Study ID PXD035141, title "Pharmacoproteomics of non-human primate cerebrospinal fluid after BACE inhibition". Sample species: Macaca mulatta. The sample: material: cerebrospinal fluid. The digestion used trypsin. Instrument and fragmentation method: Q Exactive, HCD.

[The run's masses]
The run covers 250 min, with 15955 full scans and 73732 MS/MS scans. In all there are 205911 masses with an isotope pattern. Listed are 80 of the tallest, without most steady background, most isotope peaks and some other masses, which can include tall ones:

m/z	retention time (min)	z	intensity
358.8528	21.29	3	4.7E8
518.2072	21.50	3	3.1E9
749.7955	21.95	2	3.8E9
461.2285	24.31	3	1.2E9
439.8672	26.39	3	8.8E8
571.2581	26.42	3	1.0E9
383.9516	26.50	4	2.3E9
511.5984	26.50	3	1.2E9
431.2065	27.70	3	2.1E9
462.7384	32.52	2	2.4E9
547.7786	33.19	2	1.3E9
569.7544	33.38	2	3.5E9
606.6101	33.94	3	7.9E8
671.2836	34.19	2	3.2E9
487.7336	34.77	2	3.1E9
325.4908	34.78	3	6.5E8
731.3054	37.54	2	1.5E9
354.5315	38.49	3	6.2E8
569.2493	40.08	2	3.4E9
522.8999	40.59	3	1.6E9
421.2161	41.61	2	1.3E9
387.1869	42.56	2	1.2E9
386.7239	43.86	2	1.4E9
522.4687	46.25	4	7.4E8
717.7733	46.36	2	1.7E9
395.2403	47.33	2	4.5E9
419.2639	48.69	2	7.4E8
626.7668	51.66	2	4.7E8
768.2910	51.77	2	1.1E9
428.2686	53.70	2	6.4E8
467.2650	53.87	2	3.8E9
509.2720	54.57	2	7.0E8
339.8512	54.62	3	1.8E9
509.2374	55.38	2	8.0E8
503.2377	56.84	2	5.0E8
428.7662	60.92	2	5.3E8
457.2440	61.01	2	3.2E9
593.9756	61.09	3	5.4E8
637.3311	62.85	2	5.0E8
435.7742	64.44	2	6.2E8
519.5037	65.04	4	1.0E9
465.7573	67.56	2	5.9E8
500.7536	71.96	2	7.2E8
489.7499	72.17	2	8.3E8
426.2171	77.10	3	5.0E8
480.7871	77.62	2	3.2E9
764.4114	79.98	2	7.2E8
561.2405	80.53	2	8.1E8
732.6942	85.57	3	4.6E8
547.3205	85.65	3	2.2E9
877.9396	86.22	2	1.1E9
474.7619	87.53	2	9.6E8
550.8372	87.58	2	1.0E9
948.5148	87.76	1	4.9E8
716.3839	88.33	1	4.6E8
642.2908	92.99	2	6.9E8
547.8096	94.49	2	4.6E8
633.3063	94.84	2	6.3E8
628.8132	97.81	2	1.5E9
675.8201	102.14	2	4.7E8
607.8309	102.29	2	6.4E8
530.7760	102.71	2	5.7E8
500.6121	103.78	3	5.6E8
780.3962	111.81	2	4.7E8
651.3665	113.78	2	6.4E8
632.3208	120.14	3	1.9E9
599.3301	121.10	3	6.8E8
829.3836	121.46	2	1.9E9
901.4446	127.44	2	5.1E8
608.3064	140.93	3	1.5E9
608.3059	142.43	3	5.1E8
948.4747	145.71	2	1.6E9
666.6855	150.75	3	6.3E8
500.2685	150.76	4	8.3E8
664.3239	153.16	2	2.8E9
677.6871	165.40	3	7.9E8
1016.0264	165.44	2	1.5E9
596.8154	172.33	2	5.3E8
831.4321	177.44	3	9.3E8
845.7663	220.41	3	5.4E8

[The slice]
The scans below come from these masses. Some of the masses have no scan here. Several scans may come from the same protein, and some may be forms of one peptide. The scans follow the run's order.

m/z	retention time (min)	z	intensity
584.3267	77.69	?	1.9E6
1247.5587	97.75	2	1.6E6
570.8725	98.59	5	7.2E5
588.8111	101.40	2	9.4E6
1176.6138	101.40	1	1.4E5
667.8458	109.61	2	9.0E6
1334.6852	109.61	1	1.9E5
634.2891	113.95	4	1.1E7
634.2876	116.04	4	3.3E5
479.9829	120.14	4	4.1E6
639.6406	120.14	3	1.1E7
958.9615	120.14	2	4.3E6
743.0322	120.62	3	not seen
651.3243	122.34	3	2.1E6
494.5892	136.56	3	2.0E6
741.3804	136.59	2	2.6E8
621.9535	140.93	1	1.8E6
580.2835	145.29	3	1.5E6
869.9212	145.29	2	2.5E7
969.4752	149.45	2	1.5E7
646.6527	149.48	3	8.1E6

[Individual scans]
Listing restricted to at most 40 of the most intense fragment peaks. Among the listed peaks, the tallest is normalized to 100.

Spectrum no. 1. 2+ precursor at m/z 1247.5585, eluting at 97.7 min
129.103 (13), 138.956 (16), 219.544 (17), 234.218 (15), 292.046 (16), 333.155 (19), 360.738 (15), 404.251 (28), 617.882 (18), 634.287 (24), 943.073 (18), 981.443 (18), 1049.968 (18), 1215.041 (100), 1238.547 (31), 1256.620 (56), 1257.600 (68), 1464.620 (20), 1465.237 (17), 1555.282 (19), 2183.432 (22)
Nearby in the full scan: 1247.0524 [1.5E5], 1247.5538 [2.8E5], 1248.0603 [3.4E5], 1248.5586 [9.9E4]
Peaks accounted for:
- y3, 404.25
- y12, 1464.62
- b3, 333.16
- b6, 634.29
- y1-H2O, 129.10
- prec-NH3++, 1238.55
Proposed peptide: AFNAETFTFHADM[Oxidation]C[Carbamidomethyl]TLSEKEK picked at isotope +1 (0.60)

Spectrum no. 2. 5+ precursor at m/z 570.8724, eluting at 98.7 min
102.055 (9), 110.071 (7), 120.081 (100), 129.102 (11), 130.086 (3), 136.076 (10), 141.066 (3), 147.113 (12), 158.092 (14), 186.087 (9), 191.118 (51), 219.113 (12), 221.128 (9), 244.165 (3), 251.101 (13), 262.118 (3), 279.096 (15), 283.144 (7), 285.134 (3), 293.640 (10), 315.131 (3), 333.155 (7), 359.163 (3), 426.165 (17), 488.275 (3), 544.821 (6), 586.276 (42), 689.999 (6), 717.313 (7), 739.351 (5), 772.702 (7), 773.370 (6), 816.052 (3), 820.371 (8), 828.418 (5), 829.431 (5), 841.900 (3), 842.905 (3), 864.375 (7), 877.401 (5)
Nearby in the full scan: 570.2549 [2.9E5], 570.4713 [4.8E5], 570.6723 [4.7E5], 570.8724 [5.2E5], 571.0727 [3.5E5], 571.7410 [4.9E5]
Peaks accounted for:
- y1, 147.11
- y8++, 488.28
- y9++, 544.82
- y14++, 841.90
- y17+++, 690.00
- y19+++, 772.70
- y22+++, 877.40
- b2, 219.11
- b3, 333.16
- y1-H2O, 129.10
- y1-NH3, 130.09
- b8-H2O, 864.38
- a2, 191.12
- int. NA-CO, 158.09
- int. NA, 186.09
- int. FN, 262.12
- int. FH, 285.13
- int. NAE, 315.13
- imm. E, 102.06
- imm. H, 110.07
- imm. F, 120.08
Proposed peptide: AFNAETFTFHADM[Oxidation]C[Carbamidomethyl]TLSEKEKQVK picked at isotope +2 (0.90)

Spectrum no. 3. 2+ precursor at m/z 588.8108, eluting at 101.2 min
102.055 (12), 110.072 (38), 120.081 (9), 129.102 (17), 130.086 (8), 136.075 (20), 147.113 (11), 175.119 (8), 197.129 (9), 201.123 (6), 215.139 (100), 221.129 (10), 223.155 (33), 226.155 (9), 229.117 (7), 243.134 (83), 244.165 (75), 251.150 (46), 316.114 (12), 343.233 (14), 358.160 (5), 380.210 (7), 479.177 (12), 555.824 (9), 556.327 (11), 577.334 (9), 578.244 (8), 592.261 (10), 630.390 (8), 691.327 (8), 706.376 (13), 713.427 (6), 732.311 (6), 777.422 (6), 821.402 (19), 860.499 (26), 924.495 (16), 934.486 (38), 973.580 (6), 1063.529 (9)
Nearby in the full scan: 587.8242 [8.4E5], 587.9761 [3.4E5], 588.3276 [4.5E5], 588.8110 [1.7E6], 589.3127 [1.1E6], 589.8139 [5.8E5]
Peaks accounted for:
- y1, 147.11
- y2, 244.17
- y3, 343.23
- y5, 577.33
- y6, 706.38
- y7, 821.40
- y8, 934.49
- y9, 1063.53
- b2, 243.13
- y1-H2O, 129.10
- y1-NH3, 130.09
- y2-H2O, 226.16
- a2, 215.14
- int. VP, 197.13
- int. LD-CO, 201.12
- int. LD, 229.12
- int. DEA, 316.11
- int. ELD, 358.16
- int. DEAY, 479.18
- imm. E, 102.06
- imm. Y, 136.08
Proposed peptide: LELDEAYVPK (0.99)

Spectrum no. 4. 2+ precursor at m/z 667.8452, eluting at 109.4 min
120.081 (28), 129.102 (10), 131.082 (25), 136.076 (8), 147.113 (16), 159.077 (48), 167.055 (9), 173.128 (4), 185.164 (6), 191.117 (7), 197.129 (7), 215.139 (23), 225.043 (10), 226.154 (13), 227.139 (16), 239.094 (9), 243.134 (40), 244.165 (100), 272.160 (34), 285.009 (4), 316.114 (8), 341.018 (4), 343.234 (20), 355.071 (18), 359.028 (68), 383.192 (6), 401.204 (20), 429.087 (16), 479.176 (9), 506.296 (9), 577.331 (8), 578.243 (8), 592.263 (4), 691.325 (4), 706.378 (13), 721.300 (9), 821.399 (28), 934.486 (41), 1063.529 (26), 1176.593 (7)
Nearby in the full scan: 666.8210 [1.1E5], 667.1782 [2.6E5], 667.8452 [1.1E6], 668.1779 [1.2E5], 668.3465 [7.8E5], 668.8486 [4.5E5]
Relative to scan 3, this peptide measures about 158.07 Da heavier. Shared peaks include scan 3's y1, y2, y3, y5, y6, y7, y8 and y9. Moved by the same mass: scan 3's b2 to 401.20 (b4 here).
Peaks accounted for:
- y1, 147.11
- y2, 244.17
- y3, 343.23
- y4, 506.30
- y5, 577.33
- y6, 706.38
- y7, 821.40
- y8, 934.49
- y9, 1063.53
- b2, 159.08
- b3, 272.16
- b4, 401.20
- y1-H2O, 129.10
- y2-H2O, 226.15
- y2-NH3, 227.14
- b4-H2O, 383.19
- a2, 131.08
- int. VP, 197.13
- int. LE-CO, 215.14
- int. LE, 243.13
- int. DEA, 316.11
- int. DEAY, 479.18
- imm. Y, 136.08
Proposed peptide: SALELDEAYVPK (0.99)

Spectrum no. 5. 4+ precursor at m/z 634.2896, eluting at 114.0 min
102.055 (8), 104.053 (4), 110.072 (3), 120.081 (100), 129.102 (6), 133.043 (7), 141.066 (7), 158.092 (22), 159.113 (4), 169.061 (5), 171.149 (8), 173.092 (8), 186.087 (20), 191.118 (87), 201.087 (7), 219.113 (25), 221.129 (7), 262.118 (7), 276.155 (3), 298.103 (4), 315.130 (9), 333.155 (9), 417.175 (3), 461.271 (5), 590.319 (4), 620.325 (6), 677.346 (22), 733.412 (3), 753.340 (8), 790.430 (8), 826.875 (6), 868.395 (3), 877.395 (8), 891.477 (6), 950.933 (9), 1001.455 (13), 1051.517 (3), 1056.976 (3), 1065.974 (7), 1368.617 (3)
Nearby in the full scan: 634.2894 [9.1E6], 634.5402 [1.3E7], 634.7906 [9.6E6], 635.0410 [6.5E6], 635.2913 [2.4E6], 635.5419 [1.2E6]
Peaks accounted for:
- y2, 276.16
- y3, 461.27
- y4, 590.32
- y5, 677.35
- y6, 790.43
- y7, 891.48
- y8, 1051.52
- y11, 1368.62
- y12++, 753.34
- y13++, 826.88
- y14++, 877.40
- y15++, 950.93
- y16++, 1001.46
- y17++, 1065.97
- b2, 219.11
- b3, 333.16
- y1-H2O, 129.10
- y14-H2O++, 868.40
- y17-H2O++, 1056.98
- a2, 191.12
- int. NA-CO, 158.09
- int. AE-CO, 173.09
- int. NA, 186.09
- int. AE, 201.09
- int. FN, 262.12
- int. NAE, 315.13
- imm. E, 102.06
- imm. M, 104.05
- imm. H, 110.07
- imm. F, 120.08
- imm. C(cam), 133.04
Proposed peptide: AFNAETFTFHADMC[Carbamidomethyl]TLSEK[Carbamidomethyl]EK (0.75)

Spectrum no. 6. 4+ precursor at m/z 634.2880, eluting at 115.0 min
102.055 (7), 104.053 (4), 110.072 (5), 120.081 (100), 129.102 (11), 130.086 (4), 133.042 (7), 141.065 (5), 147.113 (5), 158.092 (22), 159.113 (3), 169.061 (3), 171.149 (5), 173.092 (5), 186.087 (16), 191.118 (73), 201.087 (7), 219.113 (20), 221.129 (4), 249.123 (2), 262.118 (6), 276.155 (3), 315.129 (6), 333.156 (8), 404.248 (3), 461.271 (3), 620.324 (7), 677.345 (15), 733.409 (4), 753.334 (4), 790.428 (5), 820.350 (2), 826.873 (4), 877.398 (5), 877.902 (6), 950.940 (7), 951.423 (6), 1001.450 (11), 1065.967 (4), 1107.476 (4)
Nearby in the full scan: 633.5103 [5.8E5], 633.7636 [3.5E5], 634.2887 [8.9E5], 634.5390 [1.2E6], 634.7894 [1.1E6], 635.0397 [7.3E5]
Peaks accounted for:
- y1, 147.11
- y2, 276.16
- y3, 461.27
- y5, 677.35
- y6, 790.43
- y12++, 753.33
- y13++, 826.87
- y14++, 877.40
- y15++, 950.94
- y16++, 1001.45
- y17++, 1065.97
- b2, 219.11
- b3, 333.16
- y1-H2O, 129.10
- y1-NH3, 130.09
- a2, 191.12
- int. NA-CO, 158.09
- int. AE-CO, 173.09
- int. NA, 186.09
- int. AE, 201.09
- int. TF-CO, 221.13
- int. TF, 249.12
- int. FN, 262.12
- int. NAE, 315.13
- imm. E, 102.06
- imm. M, 104.05
- imm. H, 110.07
- imm. F, 120.08
- imm. C(cam), 133.04
- y14++ M+1, 877.90
Proposed peptide: AFNAETFTFHADMC[Carbamidomethyl]TLSEK[Carbamidomethyl]EK (0.60); AFNAETFTFH[Carbamidomethyl]ADMC[Carbamidomethyl]TLSEKEK (0.05)

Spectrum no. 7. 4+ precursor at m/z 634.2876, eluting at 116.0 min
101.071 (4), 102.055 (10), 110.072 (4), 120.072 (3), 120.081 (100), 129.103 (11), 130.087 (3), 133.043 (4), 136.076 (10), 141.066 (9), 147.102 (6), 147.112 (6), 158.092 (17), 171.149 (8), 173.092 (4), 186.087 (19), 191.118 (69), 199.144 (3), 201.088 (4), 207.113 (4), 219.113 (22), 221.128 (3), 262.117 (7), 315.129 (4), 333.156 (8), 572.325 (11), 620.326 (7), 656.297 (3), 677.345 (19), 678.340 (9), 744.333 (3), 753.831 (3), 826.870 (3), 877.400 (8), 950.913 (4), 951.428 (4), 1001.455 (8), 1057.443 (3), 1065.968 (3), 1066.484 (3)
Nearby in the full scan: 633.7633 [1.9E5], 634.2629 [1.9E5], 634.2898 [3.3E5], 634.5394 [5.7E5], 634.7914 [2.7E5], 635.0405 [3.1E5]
Peaks accounted for:
- y1, 147.11
- y5, 620.33
- y11++, 656.30
- y13++, 826.87
- y14++, 877.40
- y16++, 1001.46
- b2, 219.11
- b3, 333.16
- y1-H2O, 129.10
- y1-NH3, 130.09
- y12-H2O++, 744.33
- b18-NH3++, 1057.44
- a2, 191.12
- int. NA-CO, 158.09
- int. AE-CO, 173.09
- int. NA, 186.09
- int. AE, 201.09
- int. FN, 262.12
- int. NAE, 315.13
- imm. E, 102.06
- imm. H, 110.07
- imm. F, 120.08
- imm. C(cam), 133.04
Proposed peptide: AFNAETFTFH[Carbamidomethyl]ADMC[Carbamidomethyl]TLSEKEK (0.20); AFNAETFTFHADMC[Carbamidomethyl]TLSEK[Carbamidomethyl]EK (0.15)

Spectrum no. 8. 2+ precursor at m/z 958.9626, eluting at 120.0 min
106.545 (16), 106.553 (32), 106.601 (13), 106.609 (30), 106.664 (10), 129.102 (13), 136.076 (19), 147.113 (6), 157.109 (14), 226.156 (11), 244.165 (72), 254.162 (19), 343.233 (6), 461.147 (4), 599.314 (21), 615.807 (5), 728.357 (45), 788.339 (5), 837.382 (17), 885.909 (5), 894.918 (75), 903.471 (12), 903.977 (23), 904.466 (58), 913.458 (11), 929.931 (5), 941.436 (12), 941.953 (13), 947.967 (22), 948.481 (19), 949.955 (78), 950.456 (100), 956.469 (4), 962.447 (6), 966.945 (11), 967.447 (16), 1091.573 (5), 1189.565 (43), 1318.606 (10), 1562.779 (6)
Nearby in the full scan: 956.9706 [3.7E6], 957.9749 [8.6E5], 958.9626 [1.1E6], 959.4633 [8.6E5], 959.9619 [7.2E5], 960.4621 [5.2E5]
Peaks accounted for: no ion series assigned
Proposed peptide: none found

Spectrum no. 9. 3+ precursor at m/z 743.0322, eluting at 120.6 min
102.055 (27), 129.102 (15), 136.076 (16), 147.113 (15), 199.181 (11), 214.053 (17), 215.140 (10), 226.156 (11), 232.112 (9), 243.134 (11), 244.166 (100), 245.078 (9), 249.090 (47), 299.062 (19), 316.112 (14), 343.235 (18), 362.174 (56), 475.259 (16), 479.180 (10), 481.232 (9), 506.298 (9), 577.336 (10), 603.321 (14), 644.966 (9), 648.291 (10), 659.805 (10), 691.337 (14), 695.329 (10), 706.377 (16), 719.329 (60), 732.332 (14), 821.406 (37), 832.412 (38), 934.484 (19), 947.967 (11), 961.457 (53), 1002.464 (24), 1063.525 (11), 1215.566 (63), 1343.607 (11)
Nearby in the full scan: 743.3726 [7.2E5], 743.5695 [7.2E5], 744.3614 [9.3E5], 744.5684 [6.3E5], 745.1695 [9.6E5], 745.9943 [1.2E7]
Peaks accounted for:
- b5, 648.29
- b6, 719.33
- b7, 832.41
- b8, 961.46
- b8++, 481.23
- b11++, 659.81
- b12++, 695.33
- a6, 691.34
- int. DEA, 316.11
- int. DEAY, 479.18
- imm. E, 102.06
- imm. Y, 136.08
Proposed peptide: RPC[Carbamidomethyl]FSALELDEAYVPKAFN (0.85)

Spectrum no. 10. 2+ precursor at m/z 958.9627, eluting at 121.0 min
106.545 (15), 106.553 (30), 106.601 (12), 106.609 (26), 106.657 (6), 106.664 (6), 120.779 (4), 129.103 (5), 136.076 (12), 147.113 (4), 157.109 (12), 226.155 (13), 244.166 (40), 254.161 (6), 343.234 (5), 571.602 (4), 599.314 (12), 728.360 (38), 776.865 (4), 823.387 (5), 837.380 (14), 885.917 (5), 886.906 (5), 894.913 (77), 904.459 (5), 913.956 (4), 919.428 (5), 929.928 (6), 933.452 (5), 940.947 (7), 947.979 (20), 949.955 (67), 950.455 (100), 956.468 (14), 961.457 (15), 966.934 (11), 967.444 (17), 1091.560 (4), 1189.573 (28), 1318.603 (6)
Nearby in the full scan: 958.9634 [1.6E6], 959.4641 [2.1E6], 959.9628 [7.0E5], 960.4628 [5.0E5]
Peaks accounted for: no ion series assigned
Proposed peptide: none found

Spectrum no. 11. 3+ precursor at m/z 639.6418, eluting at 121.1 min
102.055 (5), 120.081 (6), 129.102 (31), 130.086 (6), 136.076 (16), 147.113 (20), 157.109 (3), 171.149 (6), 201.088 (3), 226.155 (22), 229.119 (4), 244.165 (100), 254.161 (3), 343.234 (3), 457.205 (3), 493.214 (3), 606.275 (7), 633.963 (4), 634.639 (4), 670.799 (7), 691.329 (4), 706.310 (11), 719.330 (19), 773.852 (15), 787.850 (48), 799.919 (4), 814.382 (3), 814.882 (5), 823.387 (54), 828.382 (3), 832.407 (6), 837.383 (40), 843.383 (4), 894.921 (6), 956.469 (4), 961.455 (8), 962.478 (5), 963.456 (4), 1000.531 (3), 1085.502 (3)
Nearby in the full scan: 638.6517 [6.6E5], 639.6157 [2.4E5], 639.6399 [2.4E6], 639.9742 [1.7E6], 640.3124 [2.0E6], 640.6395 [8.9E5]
Compared with scan 9, the neutral mass is about 310.17 Da lighter. Shared peaks include scan 9's b6, b7 and b8.
Peaks accounted for:
- y1, 147.11
- y2, 244.17
- y3, 343.23
- y7, 843.38
- y8, 956.47
- y9, 1085.50
- b2, 254.16
- b6, 719.33
- b7, 832.41
- b8, 961.46
- b11++, 670.80
- b13++, 787.85
- b14++, 837.38
- y1-H2O, 129.10
- y1-NH3, 130.09
- y2-H2O, 226.16
- y14-H2O++, 823.39
- b14-H2O++, 828.38
- a6, 691.33
- prec-NH3+++, 633.96
- int. LD, 229.12
- imm. E, 102.06
- imm. F, 120.08
- imm. Y, 136.08
Proposed peptide: RPC[Carbamidomethyl]FSALELDEAYVPK with a sodium ion in place of a proton (+21.982 Da) (unlocalised) (0.90)

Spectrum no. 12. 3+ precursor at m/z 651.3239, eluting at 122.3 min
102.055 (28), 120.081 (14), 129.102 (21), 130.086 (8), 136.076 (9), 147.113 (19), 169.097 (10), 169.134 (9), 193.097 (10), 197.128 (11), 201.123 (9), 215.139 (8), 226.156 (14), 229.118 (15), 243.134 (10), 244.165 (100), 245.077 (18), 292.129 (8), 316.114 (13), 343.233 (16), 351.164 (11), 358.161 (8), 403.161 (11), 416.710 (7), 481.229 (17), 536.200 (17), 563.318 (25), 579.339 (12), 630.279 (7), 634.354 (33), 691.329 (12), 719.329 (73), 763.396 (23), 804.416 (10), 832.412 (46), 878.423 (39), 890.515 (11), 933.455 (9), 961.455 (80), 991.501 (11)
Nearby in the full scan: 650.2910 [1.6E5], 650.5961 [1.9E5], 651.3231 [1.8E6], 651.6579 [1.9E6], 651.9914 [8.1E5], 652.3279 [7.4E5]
Peaks accounted for: no ion series assigned
Proposed peptide: none found

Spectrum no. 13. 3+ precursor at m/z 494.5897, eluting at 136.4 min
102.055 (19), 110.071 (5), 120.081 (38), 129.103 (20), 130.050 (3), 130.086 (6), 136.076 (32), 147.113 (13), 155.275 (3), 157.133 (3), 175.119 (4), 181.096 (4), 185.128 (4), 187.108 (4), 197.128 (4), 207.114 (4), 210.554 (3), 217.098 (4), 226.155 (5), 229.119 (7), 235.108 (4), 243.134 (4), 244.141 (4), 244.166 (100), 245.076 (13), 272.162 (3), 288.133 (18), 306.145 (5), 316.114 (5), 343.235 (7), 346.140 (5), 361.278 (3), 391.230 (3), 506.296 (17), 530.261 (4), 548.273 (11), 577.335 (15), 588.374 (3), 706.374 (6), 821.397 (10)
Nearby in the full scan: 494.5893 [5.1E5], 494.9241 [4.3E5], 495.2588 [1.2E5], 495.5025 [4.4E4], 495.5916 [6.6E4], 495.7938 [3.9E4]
Relative to scan 4, this peptide measures about 147.07 Da heavier. Recurring here: that scan's y1, y2, y3, y4, y5, y6 and y7. Moved by the same mass: that scan's b2 to 306.15 (b3 here), b4 to 548.27 (b5 here).
Peaks accounted for:
- y1, 147.11
- y2, 244.17
- y3, 343.24
- y4, 506.30
- y5, 577.34
- y6, 706.37
- y7, 821.40
- b2, 235.11
- b3, 306.15
- b5, 548.27
- y1-H2O, 129.10
- y1-NH3, 130.09
- y2-H2O, 226.16
- b2-H2O, 217.10
- b3-H2O, 288.13
- b5-H2O, 530.26
- a2, 207.11
- int. AL-CO, 157.13
- int. AL, 185.13
- int. VP, 197.13
- int. LD, 229.12
- int. LE, 243.13
- int. DE, 245.08
- int. SAL, 272.16
- int. DEA, 316.11
- imm. E, 102.06
- imm. F, 120.08
- imm. Y, 136.08
Proposed peptide: FSALELDEAYVPK (0.99)

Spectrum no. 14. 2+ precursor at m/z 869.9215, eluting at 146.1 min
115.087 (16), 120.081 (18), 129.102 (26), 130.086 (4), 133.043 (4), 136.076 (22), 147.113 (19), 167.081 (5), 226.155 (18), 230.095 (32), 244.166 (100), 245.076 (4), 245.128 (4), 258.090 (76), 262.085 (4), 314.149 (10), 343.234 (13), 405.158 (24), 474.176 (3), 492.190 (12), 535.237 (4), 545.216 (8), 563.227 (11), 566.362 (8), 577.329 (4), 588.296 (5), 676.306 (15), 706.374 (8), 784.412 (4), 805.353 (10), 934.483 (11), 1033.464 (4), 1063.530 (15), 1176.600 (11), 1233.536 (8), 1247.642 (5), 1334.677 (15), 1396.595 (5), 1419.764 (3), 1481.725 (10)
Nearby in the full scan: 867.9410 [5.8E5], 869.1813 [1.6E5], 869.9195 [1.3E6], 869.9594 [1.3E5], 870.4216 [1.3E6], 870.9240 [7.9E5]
Against scan 13, this peptide measures about 257.08 Da heavier. Recurring here: that scan's y1, y2, y3, y5 and y6. Moved by the same mass: that scan's b2 to 492.19 (b4 here), b3 to 563.23 (b5 here), b5 to 805.35 (b7 here).
Peaks accounted for:
- y1, 147.11
- y2, 244.17
- y3, 343.23
- y5, 577.33
- y6, 706.37
- y8, 934.48
- y9, 1063.53
- y10, 1176.60
- y11, 1247.64
- y12, 1334.68
- y13, 1481.73
- b2, 258.09
- b3, 405.16
- b4, 492.19
- b5, 563.23
- b6, 676.31
- b7, 805.35
- b9, 1033.46
- b11, 1233.54
- b12, 1396.60
- y1-H2O, 129.10
- y1-NH3, 130.09
- y2-H2O, 226.16
- b4-H2O, 474.18
- b5-H2O, 545.22
- a2, 230.10
- int. DE, 245.08
- imm. F, 120.08
- imm. C(cam), 133.04
- imm. Y, 136.08
Proposed peptide: PC[Carbamidomethyl]FSALELDEAYVPK (0.99)

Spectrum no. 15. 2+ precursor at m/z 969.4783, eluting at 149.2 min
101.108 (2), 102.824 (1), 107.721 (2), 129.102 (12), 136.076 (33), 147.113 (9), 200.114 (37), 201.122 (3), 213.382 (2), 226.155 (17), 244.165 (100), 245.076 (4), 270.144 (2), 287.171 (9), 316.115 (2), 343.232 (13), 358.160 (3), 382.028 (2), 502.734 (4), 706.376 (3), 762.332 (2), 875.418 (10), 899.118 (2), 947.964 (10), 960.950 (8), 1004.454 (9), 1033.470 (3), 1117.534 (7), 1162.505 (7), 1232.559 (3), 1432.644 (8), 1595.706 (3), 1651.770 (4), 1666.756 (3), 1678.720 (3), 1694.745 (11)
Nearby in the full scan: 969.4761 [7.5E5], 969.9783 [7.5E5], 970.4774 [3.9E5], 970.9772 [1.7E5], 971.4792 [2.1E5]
Relative to scan 11, the neutral mass is about 21.04 Da heavier. Shared peaks include that scan's y1, y2 and y3.
Peaks accounted for:
- y1, 147.11
- y2, 244.17
- y3, 343.23
- y6, 706.38
- b1, 200.11
- b6, 762.33
- b7, 875.42
- b8, 1004.45
- b8++, 502.73
- b9, 1117.53
- b10, 1232.56
- b12, 1432.64
- b13, 1595.71
- y1-H2O, 129.10
- y2-H2O, 226.16
- prec-NH3++, 960.95
- int. DE, 245.08
- int. DEA, 316.12
- int. ELD, 358.16
- imm. K, 101.11
- imm. Y, 136.08
Proposed peptide: [Carbamyl]-RPC[Carbamidomethyl]FSALELDEAYVPK (0.80)

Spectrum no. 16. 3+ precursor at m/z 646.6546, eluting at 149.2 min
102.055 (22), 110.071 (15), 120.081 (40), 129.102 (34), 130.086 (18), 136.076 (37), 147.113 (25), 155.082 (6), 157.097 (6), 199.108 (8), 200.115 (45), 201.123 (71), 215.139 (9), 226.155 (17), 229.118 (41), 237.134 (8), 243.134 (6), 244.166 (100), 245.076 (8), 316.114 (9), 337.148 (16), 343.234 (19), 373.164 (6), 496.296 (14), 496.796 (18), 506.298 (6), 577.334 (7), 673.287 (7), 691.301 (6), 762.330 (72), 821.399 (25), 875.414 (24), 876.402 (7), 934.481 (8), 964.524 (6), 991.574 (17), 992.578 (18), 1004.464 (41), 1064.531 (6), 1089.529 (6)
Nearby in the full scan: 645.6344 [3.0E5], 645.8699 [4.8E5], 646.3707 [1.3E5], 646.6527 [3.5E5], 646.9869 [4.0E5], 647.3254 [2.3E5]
Relative to scan 11, this peptide measures about 21.04 Da heavier. The peaks in common include scan 11's y1, y2 and y3.
Peaks accounted for:
- y1, 147.11
- y2, 244.17
- y3, 343.23
- y4, 506.30
- y5, 577.33
- y7, 821.40
- y8, 934.48
- b1, 200.12
- b5, 691.30
- b6, 762.33
- b7, 875.41
- b8, 1004.46
- y1-H2O, 129.10
- y1-NH3, 130.09
- y2-H2O, 226.16
- b5-H2O, 673.29
- b5-H2O++, 337.15
- b6-NH3++, 373.16
- int. LD-CO, 201.12
- int. LE-CO, 215.14
- int. LD, 229.12
- int. LE, 243.13
- int. DE, 245.08
- int. DEA, 316.11
- imm. E, 102.06
- imm. F, 120.08
- imm. Y, 136.08
Proposed peptide: [Carbamyl]-RPC[Carbamidomethyl]FSALELDEAYVPK (0.80)

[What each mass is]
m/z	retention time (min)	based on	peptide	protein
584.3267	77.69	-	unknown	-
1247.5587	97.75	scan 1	AFNAETFTFHADM[Oxidation]C[Carbamidomethyl]TLSEKEK picked at isotope +1 (uncertain)	ALB, if the peptide is right
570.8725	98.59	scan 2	AFNAETFTFHADM[Oxidation]C[Carbamidomethyl]TLSEKEKQVK picked at isotope +2	ALB
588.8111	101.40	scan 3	LELDEAYVPK	ALB
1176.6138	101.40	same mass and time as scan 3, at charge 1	LELDEAYVPK	ALB
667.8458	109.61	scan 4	SALELDEAYVPK	ALB
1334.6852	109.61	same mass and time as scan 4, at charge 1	SALELDEAYVPK	ALB
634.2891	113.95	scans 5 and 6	AFNAETFTFHADMC[Carbamidomethyl]TLSEK[Carbamidomethyl]EK (uncertain)	ALB, if the peptide is right
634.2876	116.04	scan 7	AFNAETFTFH[Carbamidomethyl]ADMC[Carbamidomethyl]TLSEKEK (only a guess)	ALB, if the peptide is right
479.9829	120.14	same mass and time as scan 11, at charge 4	RPC[Carbamidomethyl]FSALELDEAYVPK, carrying a sodium ion in place of a proton (+21.982 Da) at an undetermined site	ALB
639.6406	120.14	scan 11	RPC[Carbamidomethyl]FSALELDEAYVPK and a sodium ion in place of a proton (+21.982 Da), position not fixed by the fragments	ALB
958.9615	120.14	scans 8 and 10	unknown	-
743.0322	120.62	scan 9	RPC[Carbamidomethyl]FSALELDEAYVPKAFN	ALB
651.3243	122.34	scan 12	unknown	-
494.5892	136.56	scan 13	FSALELDEAYVPK	ALB
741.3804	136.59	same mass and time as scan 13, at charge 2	FSALELDEAYVPK	ALB
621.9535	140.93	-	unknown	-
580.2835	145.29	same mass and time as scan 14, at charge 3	PC[Carbamidomethyl]FSALELDEAYVPK	ALB
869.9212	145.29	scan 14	PC[Carbamidomethyl]FSALELDEAYVPK	ALB
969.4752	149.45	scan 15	[Carbamyl]-RPC[Carbamidomethyl]FSALELDEAYVPK (uncertain)	ALB, if the peptide is right
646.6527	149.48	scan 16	[Carbamyl]-RPC[Carbamidomethyl]FSALELDEAYVPK (uncertain)	ALB, if the peptide is right

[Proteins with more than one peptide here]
- Scans 2, 3, 4, 9, 11, 13 and 14: 7 peptides of Albumin (ALB, Q28522). These scans cover residues 501-540 of its 600 residues. Scans 1, 5, 6, 7, 15 and 16 may belong here too.